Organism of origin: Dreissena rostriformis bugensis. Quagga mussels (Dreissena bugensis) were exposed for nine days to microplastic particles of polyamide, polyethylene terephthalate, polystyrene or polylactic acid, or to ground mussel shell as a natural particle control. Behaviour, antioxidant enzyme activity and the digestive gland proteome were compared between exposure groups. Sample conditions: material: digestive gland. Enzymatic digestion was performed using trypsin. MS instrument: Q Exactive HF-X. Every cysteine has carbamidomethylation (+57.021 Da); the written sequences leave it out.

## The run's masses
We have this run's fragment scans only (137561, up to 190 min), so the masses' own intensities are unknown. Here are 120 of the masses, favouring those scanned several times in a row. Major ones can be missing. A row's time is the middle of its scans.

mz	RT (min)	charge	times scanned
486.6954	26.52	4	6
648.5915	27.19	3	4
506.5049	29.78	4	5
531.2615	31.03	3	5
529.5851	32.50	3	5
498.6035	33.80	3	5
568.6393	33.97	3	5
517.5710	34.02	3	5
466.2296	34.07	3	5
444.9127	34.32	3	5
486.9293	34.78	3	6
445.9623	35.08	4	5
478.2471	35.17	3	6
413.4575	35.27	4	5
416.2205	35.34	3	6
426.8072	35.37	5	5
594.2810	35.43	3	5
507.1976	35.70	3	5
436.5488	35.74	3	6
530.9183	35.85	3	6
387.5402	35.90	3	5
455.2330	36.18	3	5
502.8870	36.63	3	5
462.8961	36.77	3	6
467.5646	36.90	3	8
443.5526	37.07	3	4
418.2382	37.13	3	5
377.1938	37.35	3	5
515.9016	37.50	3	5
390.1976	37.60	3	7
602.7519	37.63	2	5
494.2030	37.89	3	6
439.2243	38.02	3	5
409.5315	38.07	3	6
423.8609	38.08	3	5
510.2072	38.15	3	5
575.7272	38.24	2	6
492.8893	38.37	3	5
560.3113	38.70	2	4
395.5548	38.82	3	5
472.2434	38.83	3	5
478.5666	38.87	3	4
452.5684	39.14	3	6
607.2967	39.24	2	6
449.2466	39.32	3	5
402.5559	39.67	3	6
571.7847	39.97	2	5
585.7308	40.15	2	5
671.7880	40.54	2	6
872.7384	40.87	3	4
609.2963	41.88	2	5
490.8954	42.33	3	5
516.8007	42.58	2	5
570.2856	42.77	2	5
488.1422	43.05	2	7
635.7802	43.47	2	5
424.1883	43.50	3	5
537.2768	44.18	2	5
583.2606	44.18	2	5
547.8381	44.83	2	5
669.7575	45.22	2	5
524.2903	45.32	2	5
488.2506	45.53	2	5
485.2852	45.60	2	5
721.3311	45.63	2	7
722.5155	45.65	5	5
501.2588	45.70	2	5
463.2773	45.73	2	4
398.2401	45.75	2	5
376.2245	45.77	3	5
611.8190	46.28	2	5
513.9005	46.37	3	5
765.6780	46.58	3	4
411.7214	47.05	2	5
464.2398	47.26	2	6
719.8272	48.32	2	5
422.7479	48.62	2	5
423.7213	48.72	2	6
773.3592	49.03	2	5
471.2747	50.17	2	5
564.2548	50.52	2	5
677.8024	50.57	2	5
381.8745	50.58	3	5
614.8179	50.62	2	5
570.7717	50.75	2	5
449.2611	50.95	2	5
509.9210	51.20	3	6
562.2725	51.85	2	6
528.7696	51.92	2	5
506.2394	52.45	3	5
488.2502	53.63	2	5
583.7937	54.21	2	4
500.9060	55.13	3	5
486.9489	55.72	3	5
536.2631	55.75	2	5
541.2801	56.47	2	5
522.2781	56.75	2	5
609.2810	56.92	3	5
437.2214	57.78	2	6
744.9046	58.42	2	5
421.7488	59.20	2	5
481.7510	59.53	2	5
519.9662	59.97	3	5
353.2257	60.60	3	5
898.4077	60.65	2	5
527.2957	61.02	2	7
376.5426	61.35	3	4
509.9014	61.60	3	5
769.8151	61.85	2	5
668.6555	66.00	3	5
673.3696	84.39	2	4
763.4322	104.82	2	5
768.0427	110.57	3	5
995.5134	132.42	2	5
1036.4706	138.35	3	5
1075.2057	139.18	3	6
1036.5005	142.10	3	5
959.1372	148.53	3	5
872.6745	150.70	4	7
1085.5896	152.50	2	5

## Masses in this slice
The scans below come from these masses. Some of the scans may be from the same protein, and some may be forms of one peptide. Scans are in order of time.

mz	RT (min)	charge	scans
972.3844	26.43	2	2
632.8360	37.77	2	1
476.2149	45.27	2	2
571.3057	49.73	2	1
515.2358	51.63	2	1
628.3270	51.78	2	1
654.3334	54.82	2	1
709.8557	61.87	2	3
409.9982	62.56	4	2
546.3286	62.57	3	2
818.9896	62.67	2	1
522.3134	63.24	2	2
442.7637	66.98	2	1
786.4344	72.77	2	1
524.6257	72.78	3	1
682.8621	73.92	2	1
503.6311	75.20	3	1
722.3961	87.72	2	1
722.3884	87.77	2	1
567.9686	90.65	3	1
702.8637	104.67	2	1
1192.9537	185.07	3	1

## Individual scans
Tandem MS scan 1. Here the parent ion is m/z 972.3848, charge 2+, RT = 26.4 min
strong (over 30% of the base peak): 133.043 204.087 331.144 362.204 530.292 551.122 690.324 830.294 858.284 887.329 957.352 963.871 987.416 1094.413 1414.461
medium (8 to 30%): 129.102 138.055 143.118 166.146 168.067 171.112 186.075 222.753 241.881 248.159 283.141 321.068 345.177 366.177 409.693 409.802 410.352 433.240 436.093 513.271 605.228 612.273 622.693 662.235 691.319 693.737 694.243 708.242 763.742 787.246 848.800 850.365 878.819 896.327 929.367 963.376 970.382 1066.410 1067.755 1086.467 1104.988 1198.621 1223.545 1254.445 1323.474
Putative peptide: unknown

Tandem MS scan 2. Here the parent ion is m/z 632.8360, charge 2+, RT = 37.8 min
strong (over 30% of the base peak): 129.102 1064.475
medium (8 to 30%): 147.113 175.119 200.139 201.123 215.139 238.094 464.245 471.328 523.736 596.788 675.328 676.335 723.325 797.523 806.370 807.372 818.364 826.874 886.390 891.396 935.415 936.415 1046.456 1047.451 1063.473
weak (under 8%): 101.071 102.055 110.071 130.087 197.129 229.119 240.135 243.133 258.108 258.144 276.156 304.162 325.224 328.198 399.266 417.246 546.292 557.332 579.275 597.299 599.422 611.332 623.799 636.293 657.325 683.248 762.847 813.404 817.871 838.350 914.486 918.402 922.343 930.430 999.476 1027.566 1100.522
Putative peptide: no peptide assigned

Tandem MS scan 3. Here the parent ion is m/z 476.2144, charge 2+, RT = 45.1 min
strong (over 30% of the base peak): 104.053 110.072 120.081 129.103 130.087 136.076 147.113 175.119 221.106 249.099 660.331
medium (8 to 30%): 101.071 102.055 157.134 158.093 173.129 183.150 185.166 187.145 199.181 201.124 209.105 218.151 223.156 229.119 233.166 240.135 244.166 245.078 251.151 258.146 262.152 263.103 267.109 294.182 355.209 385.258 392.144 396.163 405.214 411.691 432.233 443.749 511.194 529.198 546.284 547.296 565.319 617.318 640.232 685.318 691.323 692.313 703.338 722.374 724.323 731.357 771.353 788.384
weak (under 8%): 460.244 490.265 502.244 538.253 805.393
Putative peptide: EHFDEFK
Reliability: 99%
What each peak is:
| m/z | ion |
|---|---|
| 102.055 | a1 |
| 110.072 | imm. H |
| 120.081 | imm. F |
| 129.103 | y1-18 |
| 130.087 | y1-17 |
| 147.113 | y1 |
| 249.099 | b2-18 |
| 267.109 | b2 |
| 294.182 | y2 |
| 392.144 | internal FDE |
| 396.163 | b3-18 |
| 405.214 | y3-18 |
| 411.691 | y6^2 |
| 511.194 | b4-18 |
| 538.253 | y4 |
| 640.232 | b5-18 |
| 685.318 | y5 |

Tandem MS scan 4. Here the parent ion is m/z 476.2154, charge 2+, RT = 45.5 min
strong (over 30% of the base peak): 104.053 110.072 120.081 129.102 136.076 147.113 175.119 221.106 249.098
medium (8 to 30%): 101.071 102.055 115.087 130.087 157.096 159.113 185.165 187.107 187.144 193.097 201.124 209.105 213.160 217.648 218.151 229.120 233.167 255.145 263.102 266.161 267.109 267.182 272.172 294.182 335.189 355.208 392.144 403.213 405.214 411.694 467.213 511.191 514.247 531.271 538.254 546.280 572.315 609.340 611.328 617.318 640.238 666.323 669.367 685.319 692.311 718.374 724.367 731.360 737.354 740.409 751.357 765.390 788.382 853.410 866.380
Same precursor as scan 3 and at about the same time. Recurring here: that scan's b2, y1, y2, y4, y5 and y6^2.
Putative peptide: EHFDEFK
Reliability: 99%
What each peak is:
| m/z | ion |
|---|---|
| 102.055 | a1 |
| 110.072 | imm. H |
| 120.081 | imm. F |
| 129.102 | y1-18 |
| 130.087 | y1-17 |
| 147.113 | y1 |
| 249.098 | b2-18 |
| 267.109 | b2 |
| 294.182 | y2 |
| 392.144 | internal FDE |
| 405.214 | y3-18 |
| 411.694 | y6^2 |
| 467.213 | precursor-18^2 |
| 511.191 | b4-18 |
| 538.254 | y4 |
| 640.238 | b5-18 |
| 685.319 | y5 |

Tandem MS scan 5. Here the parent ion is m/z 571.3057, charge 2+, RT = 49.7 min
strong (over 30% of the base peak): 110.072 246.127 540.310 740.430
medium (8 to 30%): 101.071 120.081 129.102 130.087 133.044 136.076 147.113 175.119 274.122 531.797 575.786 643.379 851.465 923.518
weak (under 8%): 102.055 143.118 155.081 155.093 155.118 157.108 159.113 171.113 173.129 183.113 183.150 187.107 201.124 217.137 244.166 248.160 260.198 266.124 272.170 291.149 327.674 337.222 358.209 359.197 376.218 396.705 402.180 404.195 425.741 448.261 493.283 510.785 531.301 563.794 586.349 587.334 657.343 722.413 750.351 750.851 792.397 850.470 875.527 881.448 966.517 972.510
Putative peptide: CIQPGPIQTK
Reliability: 99%
What each peak is:
| m/z | ion |
|---|---|
| 101.071 | imm. Q |
| 129.102 | y1-18 |
| 130.087 | y1-17 |
| 133.044 | a1 |
| 147.113 | y1 |
| 246.127 | a2 |
| 248.160 | y2 |
| 274.122 | b2 |
| 358.209 | y3-18 |
| 376.218 | y3 |
| 402.180 | b3 |
| 425.741 | y8-18^2 |
| 643.379 | y6 |
| 722.413 | y7-18 |
| 740.430 | y7 |
| 850.470 | y8-18 |
| 851.465 | y8-17 |

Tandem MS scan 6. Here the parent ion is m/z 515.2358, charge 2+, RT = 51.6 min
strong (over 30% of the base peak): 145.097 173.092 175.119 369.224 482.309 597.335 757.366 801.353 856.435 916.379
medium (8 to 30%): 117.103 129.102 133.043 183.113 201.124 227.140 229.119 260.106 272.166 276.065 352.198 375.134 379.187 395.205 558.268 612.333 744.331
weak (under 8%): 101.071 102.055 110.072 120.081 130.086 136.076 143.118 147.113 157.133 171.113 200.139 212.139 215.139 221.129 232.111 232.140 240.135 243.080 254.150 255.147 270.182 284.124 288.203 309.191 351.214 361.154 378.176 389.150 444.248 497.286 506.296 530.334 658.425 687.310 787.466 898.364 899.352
Putative peptide: LDGGEYYGR
Reliability: 99%
What each peak is:
| m/z | ion |
|---|---|
| 102.055 | imm. E |
| 136.076 | imm. Y |
| 175.119 | y1 |
| 201.124 | a2 |
| 229.119 | b2 |
| 232.140 | y2 |
| 378.176 | y3-17 |
| 395.205 | y3 |
| 558.268 | y4 |
| 687.310 | y5 |
| 744.331 | y6 |
| 801.353 | y7 |
| 898.364 | y8-18 |
| 899.352 | y8-17 |
| 916.379 | y8 |
Likely also present: TAVCDIPPR (2+), giving b2 173.092, y3 369.224, y4 482.309, y5 597.335, y6 757.366, y7 856.435

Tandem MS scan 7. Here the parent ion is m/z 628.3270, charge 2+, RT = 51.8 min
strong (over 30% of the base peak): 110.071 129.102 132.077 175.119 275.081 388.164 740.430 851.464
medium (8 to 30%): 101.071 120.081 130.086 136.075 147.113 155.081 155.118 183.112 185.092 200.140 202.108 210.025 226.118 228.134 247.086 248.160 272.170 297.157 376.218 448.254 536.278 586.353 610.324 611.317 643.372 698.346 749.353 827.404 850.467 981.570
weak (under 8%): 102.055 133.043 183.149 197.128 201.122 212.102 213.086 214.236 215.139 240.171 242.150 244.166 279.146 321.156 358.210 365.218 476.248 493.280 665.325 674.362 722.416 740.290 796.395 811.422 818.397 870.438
Compared with scan 5, the neutral mass is about 114.04 Da heavier. Recurring here: that scan's y1, y2, y3, y6 and y7. Moved by the same mass: that scan's b2 to 388.164 (b3 here).
Putative peptide: NCIQPGPIQTK
Reliability: 99%
What each peak is:
| m/z | ion |
|---|---|
| 101.071 | imm. Q |
| 129.102 | y1-18 |
| 130.086 | y1-17 |
| 133.043 | imm. C(cam) |
| 147.113 | y1 |
| 247.086 | a2 |
| 248.160 | y2 |
| 275.081 | b2 |
| 358.210 | y3-18 |
| 365.218 | internal PGPI |
| 376.218 | y3 |
| 388.164 | b3 |
| 586.353 | y5 |
| 643.372 | y6 |
| 722.416 | y7-18 |
| 740.430 | y7 |
| 850.467 | y8-18 |
| 851.464 | y8-17 |
| 981.570 | y9 |

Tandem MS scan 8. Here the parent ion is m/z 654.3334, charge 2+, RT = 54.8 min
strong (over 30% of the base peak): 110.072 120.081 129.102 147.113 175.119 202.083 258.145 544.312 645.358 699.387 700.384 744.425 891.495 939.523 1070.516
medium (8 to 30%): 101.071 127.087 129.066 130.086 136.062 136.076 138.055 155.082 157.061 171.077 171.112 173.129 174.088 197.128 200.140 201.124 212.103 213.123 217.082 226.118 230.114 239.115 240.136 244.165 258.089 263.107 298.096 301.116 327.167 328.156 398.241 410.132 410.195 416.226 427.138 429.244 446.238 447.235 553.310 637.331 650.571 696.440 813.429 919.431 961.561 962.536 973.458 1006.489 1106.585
Putative peptide: NSGSAFVTPSAAAK
Reliability: 99%
What each peak is:
| m/z | ion |
|---|---|
| 120.081 | imm. F |
| 129.102 | y1-18 |
| 130.086 | y1-17 |
| 147.113 | y1 |
| 174.088 | a2 |
| 200.140 | y2-18 |
| 201.124 | y2-17 |
| 202.083 | b2 |
| 212.103 | internal SAA-18 |
| 230.114 | internal SAA |
| 327.167 | internal PSAA |
| 429.244 | y5-18 |
| 544.312 | y6 |
| 645.358 | y7 |
| 744.425 | y8 |
| 891.495 | y9 |
| 962.536 | y10 |
| 1106.585 | y12 |

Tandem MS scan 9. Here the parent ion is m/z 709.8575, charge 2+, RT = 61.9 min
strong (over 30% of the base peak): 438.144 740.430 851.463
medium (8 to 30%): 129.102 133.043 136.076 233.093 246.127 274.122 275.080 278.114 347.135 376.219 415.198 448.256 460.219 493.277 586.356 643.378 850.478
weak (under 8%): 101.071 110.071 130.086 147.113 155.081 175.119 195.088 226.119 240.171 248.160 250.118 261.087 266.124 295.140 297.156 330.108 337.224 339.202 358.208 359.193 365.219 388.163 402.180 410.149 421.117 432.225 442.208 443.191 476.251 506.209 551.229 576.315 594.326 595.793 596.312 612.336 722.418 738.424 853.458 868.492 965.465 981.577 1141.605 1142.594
Against scan 7, the neutral mass is about 163.06 Da heavier. Recurring here: that scan's y1, y2, y3, y5, y6, y7 and y9. Shifted by that mass: scan 7's b2 to 438.144 (b3 here), b3 to 551.229 (b4 here).
Putative peptide: YNCIQPGPIQTK
Reliability: 99%
What each peak is:
| m/z | ion |
|---|---|
| 101.071 | imm. Q |
| 129.102 | y1-18 |
| 130.086 | y1-17 |
| 133.043 | imm. C(cam) |
| 136.076 | imm. Y |
| 147.113 | y1 |
| 155.081 | internal PG |
| 226.119 | internal QP |
| 246.127 | internal CI-28 |
| 248.160 | y2 |
| 250.118 | a2 |
| 261.087 | b2-17 |
| 274.122 | internal CI |
| 275.080 | internal NC |
| 278.114 | b2 |
| 339.202 | internal IQP |
| 358.208 | y3-18 |
| 359.193 | y3-17 |
| 365.219 | internal PGPI |
| 376.219 | y3 |
| 388.163 | internal NCI |
| 402.180 | internal CIQ |
| 410.149 | a3 |
| 421.117 | b3-17 |
| 438.144 | b3 |
| 493.277 | internal PGPIQ |
| 551.229 | b4 |
| 586.356 | y5 |
| 594.326 | internal PGPIQT |
| 643.378 | y6 |
| 722.418 | y7-18 |
| 740.430 | y7 |
| 850.478 | y8-18 |
| 851.463 | y8-17 |
| 868.492 | y8 |
| 981.577 | y9 |
| 1141.605 | y10 |

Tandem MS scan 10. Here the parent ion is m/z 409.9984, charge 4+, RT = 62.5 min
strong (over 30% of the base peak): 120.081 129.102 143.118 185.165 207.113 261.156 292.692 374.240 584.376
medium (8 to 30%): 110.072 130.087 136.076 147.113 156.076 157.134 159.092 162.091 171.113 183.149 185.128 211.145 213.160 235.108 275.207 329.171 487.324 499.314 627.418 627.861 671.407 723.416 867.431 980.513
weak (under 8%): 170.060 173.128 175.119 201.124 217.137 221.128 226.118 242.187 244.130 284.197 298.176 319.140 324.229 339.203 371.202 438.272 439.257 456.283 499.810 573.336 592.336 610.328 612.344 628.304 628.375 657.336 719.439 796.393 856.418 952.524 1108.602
Putative peptide: VLAVAADVRDPAAIKK
Reliability: 90%
What each peak is:
| m/z | ion |
|---|---|
| 129.102 | y1-18 |
| 130.087 | y1-17 |
| 147.113 | y1 |
| 185.165 | a2 |
| 213.160 | b2 |
| 275.207 | y2 |
| 284.197 | b3 |
| 339.203 | y13^4 |
| 499.314 | y9^2 |
| 627.418 | y6 |
| 627.861 | y12^2 |

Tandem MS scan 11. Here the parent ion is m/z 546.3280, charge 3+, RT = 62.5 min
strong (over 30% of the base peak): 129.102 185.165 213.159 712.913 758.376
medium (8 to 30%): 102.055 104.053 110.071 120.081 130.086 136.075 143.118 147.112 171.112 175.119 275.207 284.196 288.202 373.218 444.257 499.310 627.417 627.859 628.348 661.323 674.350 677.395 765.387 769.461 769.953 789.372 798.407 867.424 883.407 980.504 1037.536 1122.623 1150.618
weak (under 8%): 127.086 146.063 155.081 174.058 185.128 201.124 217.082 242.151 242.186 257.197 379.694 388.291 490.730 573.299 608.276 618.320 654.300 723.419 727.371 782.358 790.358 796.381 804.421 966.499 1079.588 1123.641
Same neutral mass as scan 10, at another charge and at about the same time. The peaks in common include scan 10's b2, b3, y1, y2, y6, y9^2 and y12^2.
Putative peptide: VLAVAADVRDPAAIKK
Reliability: 99%
What each peak is:
| m/z | ion |
|---|---|
| 129.102 | y1-18 |
| 130.086 | y1-17 |
| 143.118 | internal AV-28 |
| 147.112 | y1 |
| 171.112 | internal AV |
| 185.128 | internal LA |
| 185.165 | a2 |
| 213.159 | b2 |
| 242.151 | internal AVA |
| 242.186 | internal IK |
| 257.197 | y2-18 |
| 275.207 | y2 |
| 284.196 | b3 |
| 388.291 | y3 |
| 499.310 | y9^2 |
| 627.417 | y6 |
| 627.859 | y12^2 |
| 677.395 | y13^2 |
| 712.913 | y14^2 |
| 769.461 | y15^2 |

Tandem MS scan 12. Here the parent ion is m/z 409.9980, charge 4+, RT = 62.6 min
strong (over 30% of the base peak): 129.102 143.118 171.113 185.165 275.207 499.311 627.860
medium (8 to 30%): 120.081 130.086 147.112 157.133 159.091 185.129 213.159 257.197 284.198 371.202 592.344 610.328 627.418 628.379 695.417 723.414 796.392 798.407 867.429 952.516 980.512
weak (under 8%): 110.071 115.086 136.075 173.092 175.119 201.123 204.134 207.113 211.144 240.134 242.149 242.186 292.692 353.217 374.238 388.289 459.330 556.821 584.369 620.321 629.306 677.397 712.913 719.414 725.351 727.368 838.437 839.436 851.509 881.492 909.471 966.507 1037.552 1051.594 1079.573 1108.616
Same neutral mass as scan 11, at another charge and at about the same time. Shared peaks include scan 11's y1, y2, y3, y6, y9^2, y12^2, y13^2 and y14^2.
Putative peptide: VLAVAADVRDPAAIKK
Reliability: 99%
What each peak is:
| m/z | ion |
|---|---|
| 129.102 | y1-18 |
| 130.086 | y1-17 |
| 147.112 | y1 |
| 185.165 | a2 |
| 213.159 | b2 |
| 240.134 | internal PAA |
| 242.149 | internal AVA |
| 257.197 | y2-18 |
| 275.207 | y2 |
| 284.198 | b3 |
| 353.217 | internal PAAI |
| 371.202 | internal DVR |
| 388.289 | y3 |
| 459.330 | y4 |
| 499.311 | y9^2 |
| 556.821 | y10^2 |
| 592.344 | y11^2 |
| 627.418 | y6 |
| 627.860 | y12^2 |
| 677.397 | y13^2 |
| 712.913 | y14^2 |

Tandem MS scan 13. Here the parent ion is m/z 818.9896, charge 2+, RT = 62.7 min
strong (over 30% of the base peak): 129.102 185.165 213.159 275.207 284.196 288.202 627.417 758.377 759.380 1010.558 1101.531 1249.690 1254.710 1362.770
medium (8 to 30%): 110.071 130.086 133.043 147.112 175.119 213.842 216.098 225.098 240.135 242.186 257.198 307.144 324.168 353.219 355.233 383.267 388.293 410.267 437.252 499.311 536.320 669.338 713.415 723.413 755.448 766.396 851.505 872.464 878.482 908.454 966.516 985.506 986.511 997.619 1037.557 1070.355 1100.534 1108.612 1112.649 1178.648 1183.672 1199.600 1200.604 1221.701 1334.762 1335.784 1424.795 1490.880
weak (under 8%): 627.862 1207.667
The same neutral mass as scan 10, at another charge and at about the same time. The peaks in common include that scan's b2, b3, y1, y2, y6, y9^2 and y12^2.
Putative peptide: VLAVAADVRDPAAIKK
Reliability: 99%
What each peak is:
| m/z | ion |
|---|---|
| 129.102 | y1-18 |
| 130.086 | y1-17 |
| 147.112 | y1 |
| 185.165 | a2 |
| 213.159 | b2 |
| 240.135 | internal PAA |
| 242.186 | internal IK |
| 257.198 | y2-18 |
| 275.207 | y2 |
| 284.196 | b3 |
| 353.219 | internal PAAI |
| 355.233 | internal LAVA |
| 383.267 | b4 |
| 388.293 | y3 |
| 499.311 | y9^2 |
| 627.417 | y6 |
| 627.862 | y12^2 |
| 997.619 | y9 |
| 1010.558 | b10 |
| 1112.649 | y10 |
| 1178.648 | b12 |
| 1183.672 | y11 |
| 1249.690 | b13 |
| 1254.710 | y12 |
| 1335.784 | y13-18 |
| 1362.770 | b14 |
| 1490.880 | b15 |

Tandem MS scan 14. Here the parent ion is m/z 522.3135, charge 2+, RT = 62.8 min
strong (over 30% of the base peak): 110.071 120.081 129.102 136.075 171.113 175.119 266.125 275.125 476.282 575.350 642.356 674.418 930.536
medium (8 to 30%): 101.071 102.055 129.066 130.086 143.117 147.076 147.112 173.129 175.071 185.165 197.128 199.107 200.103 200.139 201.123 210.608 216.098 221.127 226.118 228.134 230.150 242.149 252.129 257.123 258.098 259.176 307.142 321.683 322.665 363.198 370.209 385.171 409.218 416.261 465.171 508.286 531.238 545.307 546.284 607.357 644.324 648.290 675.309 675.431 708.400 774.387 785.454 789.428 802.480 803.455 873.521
Putative peptide: LGAQVVITSR
Reliability: 99%
What each peak is:
| m/z | ion |
|---|---|
| 101.071 | imm. Q |
| 143.117 | a2 |
| 171.113 | b2 |
| 175.119 | y1 |
| 242.149 | b3 |
| 257.123 | internal GAQ |
| 363.198 | y3 |
| 370.209 | b4 |
| 476.282 | y4 |
| 575.350 | y5 |
| 674.418 | y6 |
| 785.454 | y7-17 |
| 802.480 | y7 |
| 873.521 | y8 |
| 930.536 | y9 |
Likely also present: HHQQLLVSGAVTKGDKDFPEAAVR (5+), giving b2 275.125, y4 416.261, b4 531.238, y5 545.307, y6 642.356, b5 644.324, y7 789.428

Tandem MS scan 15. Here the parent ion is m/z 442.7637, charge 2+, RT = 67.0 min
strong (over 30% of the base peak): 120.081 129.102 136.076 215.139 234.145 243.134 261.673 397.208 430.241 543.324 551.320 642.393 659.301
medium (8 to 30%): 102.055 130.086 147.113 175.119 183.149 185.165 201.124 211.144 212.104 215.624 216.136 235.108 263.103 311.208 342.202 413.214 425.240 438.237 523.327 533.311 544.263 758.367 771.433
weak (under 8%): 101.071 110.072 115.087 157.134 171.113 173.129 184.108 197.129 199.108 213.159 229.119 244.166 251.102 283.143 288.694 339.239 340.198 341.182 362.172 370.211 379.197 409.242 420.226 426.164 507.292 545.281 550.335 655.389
Putative peptide: LEVLPTGR
Reliability: 99%
What each peak is:
| m/z | ion |
|---|---|
| 102.055 | imm. E |
| 175.119 | y1 |
| 215.139 | a2 |
| 215.624 | y4^2 |
| 243.134 | b2 |
| 342.202 | b3 |
| 413.214 | y4-17 |
| 430.241 | y4 |
| 543.324 | y5 |
| 642.393 | y6 |
| 771.433 | y7 |

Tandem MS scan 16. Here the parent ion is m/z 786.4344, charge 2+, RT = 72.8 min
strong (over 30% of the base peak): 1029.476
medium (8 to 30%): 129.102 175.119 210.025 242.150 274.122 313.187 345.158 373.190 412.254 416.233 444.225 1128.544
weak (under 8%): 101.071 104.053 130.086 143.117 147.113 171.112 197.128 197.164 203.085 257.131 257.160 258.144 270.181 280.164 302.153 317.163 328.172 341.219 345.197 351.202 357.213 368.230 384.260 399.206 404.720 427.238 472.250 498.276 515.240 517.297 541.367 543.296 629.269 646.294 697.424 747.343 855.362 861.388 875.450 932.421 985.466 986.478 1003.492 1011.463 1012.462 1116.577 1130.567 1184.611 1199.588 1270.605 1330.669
Putative peptide: KLDVLQGTAEEIQK
Reliability: 90%
What each peak is:
| m/z | ion |
|---|---|
| 101.071 | imm. Q |
| 129.102 | y1-18 |
| 130.086 | y1-17 |
| 147.113 | y1 |
| 257.160 | y2-18 |
| 258.144 | y2-17 |
| 357.213 | b3 |
| 517.297 | y4 |
| 697.424 | b6 |
| 875.450 | y8 |
| 986.478 | y9-17 |
| 1003.492 | y9 |
| 1116.577 | y10 |
| 1184.611 | b11 |
| 1330.669 | y12 |

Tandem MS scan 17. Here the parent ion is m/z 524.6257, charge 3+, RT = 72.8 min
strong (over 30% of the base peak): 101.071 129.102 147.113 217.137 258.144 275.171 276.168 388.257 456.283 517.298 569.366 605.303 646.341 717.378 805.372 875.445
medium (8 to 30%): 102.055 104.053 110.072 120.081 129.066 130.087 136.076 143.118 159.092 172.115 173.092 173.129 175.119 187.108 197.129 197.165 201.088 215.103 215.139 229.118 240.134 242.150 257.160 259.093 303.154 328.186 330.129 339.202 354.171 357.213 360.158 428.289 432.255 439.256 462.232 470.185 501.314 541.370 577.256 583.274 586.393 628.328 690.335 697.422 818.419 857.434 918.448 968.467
The same neutral mass as scan 16, in a different charge state and at about the same time. Shared peaks include that scan's b3, b6, y1, y4 and y8.
Putative peptide: KLDVLQGTAEEIQK
Reliability: 99%
What each peak is:
| m/z | ion |
|---|---|
| 101.071 | imm. Q |
| 102.055 | imm. E |
| 129.102 | y1-18 |
| 130.087 | y1-17 |
| 147.113 | y1 |
| 257.160 | y2-18 |
| 258.144 | y2-17 |
| 275.171 | y2 |
| 328.186 | internal LDV |
| 330.129 | internal AEE |
| 339.202 | b3-18 |
| 357.213 | b3 |
| 388.257 | y3 |
| 428.289 | a4 |
| 439.256 | b4-17 |
| 456.283 | b4 |
| 517.298 | y4 |
| 541.370 | a5 |
| 569.366 | b5 |
| 628.328 | y5-18 |
| 646.341 | y5 |
| 697.422 | b6 |
| 717.378 | y6 |
| 818.419 | y7 |
| 857.434 | y8-18 |
| 875.445 | y8 |
Likely also present: MLDLDADTR (2+), giving y1 175.119, y2 276.168, b3 360.158, y4 462.232, y5 577.256, y7 805.372, y8 918.448

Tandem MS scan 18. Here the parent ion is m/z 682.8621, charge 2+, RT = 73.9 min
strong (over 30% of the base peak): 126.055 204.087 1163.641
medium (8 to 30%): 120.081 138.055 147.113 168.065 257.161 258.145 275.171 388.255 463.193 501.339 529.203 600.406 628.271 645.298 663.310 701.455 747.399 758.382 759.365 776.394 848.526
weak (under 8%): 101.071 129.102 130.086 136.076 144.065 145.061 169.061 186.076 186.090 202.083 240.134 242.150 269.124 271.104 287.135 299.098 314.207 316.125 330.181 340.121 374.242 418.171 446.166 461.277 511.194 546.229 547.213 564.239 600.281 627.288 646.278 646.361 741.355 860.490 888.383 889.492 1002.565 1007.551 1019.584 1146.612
Putative peptide: GQTAFITGGGTGLGK
Reliability: 90%
What each peak is:
| m/z | ion |
|---|---|
| 101.071 | imm. Q |
| 120.081 | imm. F |
| 129.102 | y1-18 |
| 130.086 | y1-17 |
| 147.113 | y1 |
| 169.061 | b2-17 |
| 186.090 | b2 |
| 269.124 | b3-18 |
| 287.135 | b3 |
| 374.242 | y4 |
| 646.361 | y8 |
| 747.399 | y9 |
| 758.382 | b8-18 |
| 759.365 | b8-17 |
| 776.394 | b8 |
| 860.490 | y10 |
| 1007.551 | y11 |

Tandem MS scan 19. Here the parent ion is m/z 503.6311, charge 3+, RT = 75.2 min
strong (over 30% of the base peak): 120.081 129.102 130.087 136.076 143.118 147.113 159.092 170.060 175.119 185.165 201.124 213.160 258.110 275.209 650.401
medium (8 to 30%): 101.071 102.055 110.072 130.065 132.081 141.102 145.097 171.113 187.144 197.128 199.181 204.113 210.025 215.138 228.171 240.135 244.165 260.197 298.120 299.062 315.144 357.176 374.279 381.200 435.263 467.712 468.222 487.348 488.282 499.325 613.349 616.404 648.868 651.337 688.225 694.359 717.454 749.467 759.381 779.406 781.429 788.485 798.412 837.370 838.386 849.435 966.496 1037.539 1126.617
Against scan 11, the neutral mass is about 128.09 Da lighter. The peaks in common include that scan's b2 and y1. Shifted by that mass, divided by the ion's charge: scan 11's y3 to 260.197 (y2 here), y6 to 499.325 (y5 here), y9^2 to 435.263 (y8^2 here), y13^2 to 613.349 (y12^2 here), y14^2 to 648.868 (y13^2 here).
Putative peptide: VLAVAADVRDPAAIK
Reliability: 99%
What each peak is:
| m/z | ion |
|---|---|
| 129.102 | y1-18 |
| 130.087 | y1-17 |
| 147.113 | y1 |
| 185.165 | a2 |
| 213.160 | b2 |
| 260.197 | y2 |
| 435.263 | y8^2 |
| 499.325 | y5 |
| 613.349 | y12^2 |
| 648.868 | y13^2 |
| 1126.617 | y11 |

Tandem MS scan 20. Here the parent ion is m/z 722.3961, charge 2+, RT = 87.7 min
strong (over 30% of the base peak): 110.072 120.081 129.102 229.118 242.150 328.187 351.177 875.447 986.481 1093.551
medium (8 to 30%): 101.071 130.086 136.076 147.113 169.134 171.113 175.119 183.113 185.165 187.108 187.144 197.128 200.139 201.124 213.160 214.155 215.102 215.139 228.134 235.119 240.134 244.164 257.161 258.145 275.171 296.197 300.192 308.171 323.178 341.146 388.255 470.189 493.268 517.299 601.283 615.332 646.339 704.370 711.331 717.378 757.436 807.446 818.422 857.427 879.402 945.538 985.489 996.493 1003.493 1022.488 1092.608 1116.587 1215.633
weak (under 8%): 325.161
Compared with scan 16, this peptide measures about 128.08 Da lighter. Shared peaks include scan 16's y1, y4, y8 and y10.
Putative peptide: LDVLQGTAEEIQK
Reliability: 90%
What each peak is:
| m/z | ion |
|---|---|
| 101.071 | imm. Q |
| 129.102 | y1-18 |
| 130.086 | y1-17 |
| 147.113 | y1 |
| 185.165 | internal VL-28 |
| 187.108 | internal DV-28 |
| 201.124 | a2 |
| 213.160 | internal VL |
| 214.155 | internal LQ-28 |
| 215.102 | internal DV |
| 229.118 | b2 |
| 242.150 | internal LQ |
| 257.161 | y2-18 |
| 258.145 | y2-17 |
| 275.171 | y2 |
| 300.192 | a3 |
| 328.187 | b3 |
| 388.255 | y3 |
| 517.299 | y4 |
| 646.339 | y5 |
| 717.378 | y6 |
| 818.422 | y7 |
| 857.427 | y8-18 |
| 875.447 | y8 |
| 985.489 | y9-18 |
| 986.481 | y9-17 |
| 1116.587 | y10 |

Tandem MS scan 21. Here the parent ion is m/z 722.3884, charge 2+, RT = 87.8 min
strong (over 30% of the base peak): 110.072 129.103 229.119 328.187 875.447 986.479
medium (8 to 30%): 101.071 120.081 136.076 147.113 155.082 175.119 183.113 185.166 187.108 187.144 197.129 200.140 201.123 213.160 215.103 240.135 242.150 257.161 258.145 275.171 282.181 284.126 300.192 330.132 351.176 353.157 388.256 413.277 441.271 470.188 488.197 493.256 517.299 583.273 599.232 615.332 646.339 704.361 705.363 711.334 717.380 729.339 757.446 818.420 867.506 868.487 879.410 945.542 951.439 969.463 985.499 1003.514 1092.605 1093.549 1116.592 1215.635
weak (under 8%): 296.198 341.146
The same precursor as scan 20 and at about the same time. Shared peaks include scan 20's y2, y3, y4, y5, y6, y7, y8 and y10.
Putative peptide: LDVLQGTAEEIQK
Reliability: 99%
What each peak is:
| m/z | ion |
|---|---|
| 101.071 | imm. Q |
| 129.103 | y1-18 |
| 147.113 | y1 |
| 185.166 | internal VL-28 |
| 187.108 | internal DV-28 |
| 201.123 | a2 |
| 213.160 | internal VL |
| 215.103 | internal DV |
| 229.119 | b2 |
| 242.150 | internal LQ |
| 257.161 | y2-18 |
| 258.145 | y2-17 |
| 275.171 | y2 |
| 300.192 | a3 |
| 328.187 | b3 |
| 330.132 | internal AEE |
| 388.256 | y3 |
| 413.277 | a4 |
| 441.271 | b4 |
| 493.256 | y9-18^2 |
| 517.299 | y4 |
| 646.339 | y5 |
| 717.380 | y6 |
| 818.420 | y7 |
| 875.447 | y8 |
| 985.499 | y9-18 |
| 986.479 | y9-17 |
| 1003.514 | y9 |
| 1116.592 | y10 |

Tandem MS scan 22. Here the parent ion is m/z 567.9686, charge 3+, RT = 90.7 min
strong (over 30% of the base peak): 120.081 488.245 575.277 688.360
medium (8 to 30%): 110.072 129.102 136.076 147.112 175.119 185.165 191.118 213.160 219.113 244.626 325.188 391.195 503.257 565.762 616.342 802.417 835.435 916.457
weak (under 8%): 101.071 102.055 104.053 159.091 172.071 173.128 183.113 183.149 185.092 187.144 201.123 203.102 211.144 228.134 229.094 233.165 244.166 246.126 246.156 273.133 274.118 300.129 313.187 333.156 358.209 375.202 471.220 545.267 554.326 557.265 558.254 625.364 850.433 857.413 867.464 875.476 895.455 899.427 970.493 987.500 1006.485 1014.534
Putative peptide: IVINNAAGNFISPSER
Reliability: 99%
What each peak is:
| m/z | ion |
|---|---|
| 102.055 | imm. E |
| 120.081 | imm. F |
| 172.071 | internal GN |
| 173.128 | internal IS-28 |
| 175.119 | y1 |
| 183.113 | internal IS-18 |
| 185.092 | internal SP |
| 185.165 | a2 |
| 201.123 | internal IS |
| 213.160 | b2 |
| 228.134 | internal IN |
| 229.094 | internal NN |
| 244.626 | y4^2 |
| 300.129 | internal NNA |
| 375.202 | internal NFI |
| 391.195 | y3 |
| 471.220 | y4-17 |
| 488.245 | y4 |
| 554.326 | b5 |
| 557.265 | y5-18 |
| 558.254 | y5-17 |
| 575.277 | y5 |
| 625.364 | b6 |
| 688.360 | y6 |
| 835.435 | y7 |
| 850.433 | b9-17 |
| 867.464 | b9 |
| 1006.485 | y9 |
| 1014.534 | b10 |

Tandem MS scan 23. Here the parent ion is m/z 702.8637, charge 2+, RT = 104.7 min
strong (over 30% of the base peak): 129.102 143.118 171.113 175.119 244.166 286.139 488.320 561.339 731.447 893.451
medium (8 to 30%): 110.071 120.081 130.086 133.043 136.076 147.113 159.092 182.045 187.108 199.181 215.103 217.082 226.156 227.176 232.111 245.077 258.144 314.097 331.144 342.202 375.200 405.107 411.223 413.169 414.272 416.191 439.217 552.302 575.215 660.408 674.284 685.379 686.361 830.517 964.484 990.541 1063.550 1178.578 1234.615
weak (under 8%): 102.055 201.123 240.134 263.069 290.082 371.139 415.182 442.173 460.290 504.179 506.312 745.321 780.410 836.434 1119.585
Putative peptide: AVDECVAVFGLPK
Reliability: 99%
What each peak is:
| m/z | ion |
|---|---|
| 102.055 | imm. E |
| 120.081 | imm. F |
| 129.102 | y1-18 |
| 130.086 | y1-17 |
| 133.043 | imm. C(cam) |
| 143.118 | a2 |
| 147.113 | y1 |
| 171.113 | b2 |
| 187.108 | internal VD-28 |
| 215.103 | internal VD |
| 217.082 | internal DE-28 |
| 226.156 | y2-18 |
| 244.166 | y2 |
| 245.077 | internal DE |
| 258.144 | a3 |
| 286.139 | b3 |
| 290.082 | internal EC |
| 331.144 | internal CVA |
| 375.200 | internal AVFG |
| 405.107 | internal DEC |
| 414.272 | y4 |
| 415.182 | b4 |
| 504.179 | internal VDEC |
| 561.339 | y5 |
| 575.215 | b5 |
| 660.408 | y6 |
| 674.284 | b6 |
| 731.447 | y7 |
| 745.321 | b7 |
| 830.517 | y8 |
| 990.541 | y9 |
| 1119.585 | y10 |
| 1234.615 | y11 |

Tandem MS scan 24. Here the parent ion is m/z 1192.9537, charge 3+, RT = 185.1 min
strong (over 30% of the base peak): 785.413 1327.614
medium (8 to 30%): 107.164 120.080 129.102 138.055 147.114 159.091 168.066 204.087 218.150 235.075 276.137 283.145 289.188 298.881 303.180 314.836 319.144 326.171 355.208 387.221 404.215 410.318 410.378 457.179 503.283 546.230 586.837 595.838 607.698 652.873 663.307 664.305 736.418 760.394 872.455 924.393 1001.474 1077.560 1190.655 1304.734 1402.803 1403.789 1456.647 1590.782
Putative peptide: WLPIHTVETIIVSVISM[Oxidation]LAEPN[Deamidated]DQSPANVDAAK with an M+1 precursor
Reliability: 45%
Close rivals: WLPIHTVETIIVSVISM[Oxidation]LAEPNDQ[Deamidated]SPANVDAAK with an M+1 precursor, probability 40%
What each peak is for the first candidate:
| m/z | ion |
|---|---|
| 129.102 | y1-18 |
| 147.114 | y1 |
| 159.091 | imm. W |
| 218.150 | y2 |
| 235.075 | internal SM[Oxidation] |
| 289.188 | y3 |
| 387.221 | internal SVIS |
| 404.215 | y4 |
| 503.283 | y5 |
| 586.837 | b10-18^2 |
| 595.838 | b10^2 |
| 664.305 | y13^2 |
| 736.418 | b13-18^2 |
| 785.413 | y8 |
| 872.455 | y9 |
| 1077.560 | b9 |
| 1190.655 | b10 |
| 1327.614 | y13 |
| 1402.803 | b12 |
| 1456.647 | y14 |

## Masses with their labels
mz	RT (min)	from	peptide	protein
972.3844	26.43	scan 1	no label	-
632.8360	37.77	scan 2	no label	-
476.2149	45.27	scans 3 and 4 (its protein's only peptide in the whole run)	EHFDEFK	E2 ubiquitin-conjugating enzyme (A0A9D4NAT7) (rests on one peptide)
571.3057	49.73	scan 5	CIQPGPIQTK	2,4-dienoyl-CoA reductase, mitochondrial (A0A9D4DZC3)
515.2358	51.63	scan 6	LDGGEYYGR	2,4-dienoyl-CoA reductase, mitochondrial (A0A9D4DZC3)
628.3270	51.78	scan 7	NCIQPGPIQTK	2,4-dienoyl-CoA reductase, mitochondrial (A0A9D4DZC3)
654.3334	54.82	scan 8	NSGSAFVTPSAAAK	2,4-dienoyl-CoA reductase, mitochondrial (A0A9D4DZC3)
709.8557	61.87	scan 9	YNCIQPGPIQTK	2,4-dienoyl-CoA reductase, mitochondrial (A0A9D4DZC3)
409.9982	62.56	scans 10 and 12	VLAVAADVRDPAAIKK	2,4-dienoyl-CoA reductase, mitochondrial (A0A9D4DZC3)
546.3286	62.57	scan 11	VLAVAADVRDPAAIKK	2,4-dienoyl-CoA reductase, mitochondrial (A0A9D4DZC3)
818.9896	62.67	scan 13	VLAVAADVRDPAAIKK	2,4-dienoyl-CoA reductase, mitochondrial (A0A9D4DZC3)
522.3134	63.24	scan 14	LGAQVVITSR	2,4-dienoyl-CoA reductase, mitochondrial (A0A9D4DZC3)
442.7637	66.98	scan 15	LEVLPTGR	2,4-dienoyl-CoA reductase, mitochondrial (A0A9D4DZC3)
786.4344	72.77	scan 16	KLDVLQGTAEEIQK	2,4-dienoyl-CoA reductase, mitochondrial (A0A9D4DZC3)
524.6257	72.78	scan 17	KLDVLQGTAEEIQK	2,4-dienoyl-CoA reductase, mitochondrial (A0A9D4DZC3)
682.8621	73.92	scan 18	GQTAFITGGGTGLGK	2,4-dienoyl-CoA reductase, mitochondrial (A0A9D4DZC3)
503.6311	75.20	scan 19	VLAVAADVRDPAAIK	2,4-dienoyl-CoA reductase, mitochondrial (A0A9D4DZC3)
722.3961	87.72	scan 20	LDVLQGTAEEIQK	2,4-dienoyl-CoA reductase, mitochondrial (A0A9D4DZC3)
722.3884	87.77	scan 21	LDVLQGTAEEIQK	2,4-dienoyl-CoA reductase, mitochondrial (A0A9D4DZC3)
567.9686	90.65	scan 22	IVINNAAGNFISPSER	2,4-dienoyl-CoA reductase, mitochondrial (A0A9D4DZC3)
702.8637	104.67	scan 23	AVDECVAVFGLPK	2,4-dienoyl-CoA reductase, mitochondrial (A0A9D4DZC3)
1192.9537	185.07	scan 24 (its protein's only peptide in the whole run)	WLPIHTVETIIVSVISM[Oxidation]LAEPN[Deamidated]DQSPANVDAAK with an M+1 precursor (uncertain)	E2 ubiquitin-conjugating enzyme (A0A9D4NAT7) (rests on one peptide)

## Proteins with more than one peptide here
- Scans 3, 4 and 24: 2 peptides of E2 ubiquitin-conjugating enzyme (DPMN_015025, A0A9D4NAT7, Dreissena polymorpha). These scans cover residues 111-143 and 147-153 of its 168 residues.
- Scans 5, 6, 7, 8, 9, 10, 11, 12, 13, 14, 15, 16, 17, 18, 19, 20, 21, 22 and 23: 14 peptides of 2,4-dienoyl-CoA reductase, mitochondrial (DPMN_170479, A0A9D4DZC3, Dreissena polymorpha). These scans cover residues 9-23, 32-55, 61-105, 151-164, 185-196, 213-220 and 249-257 of its 285 residues.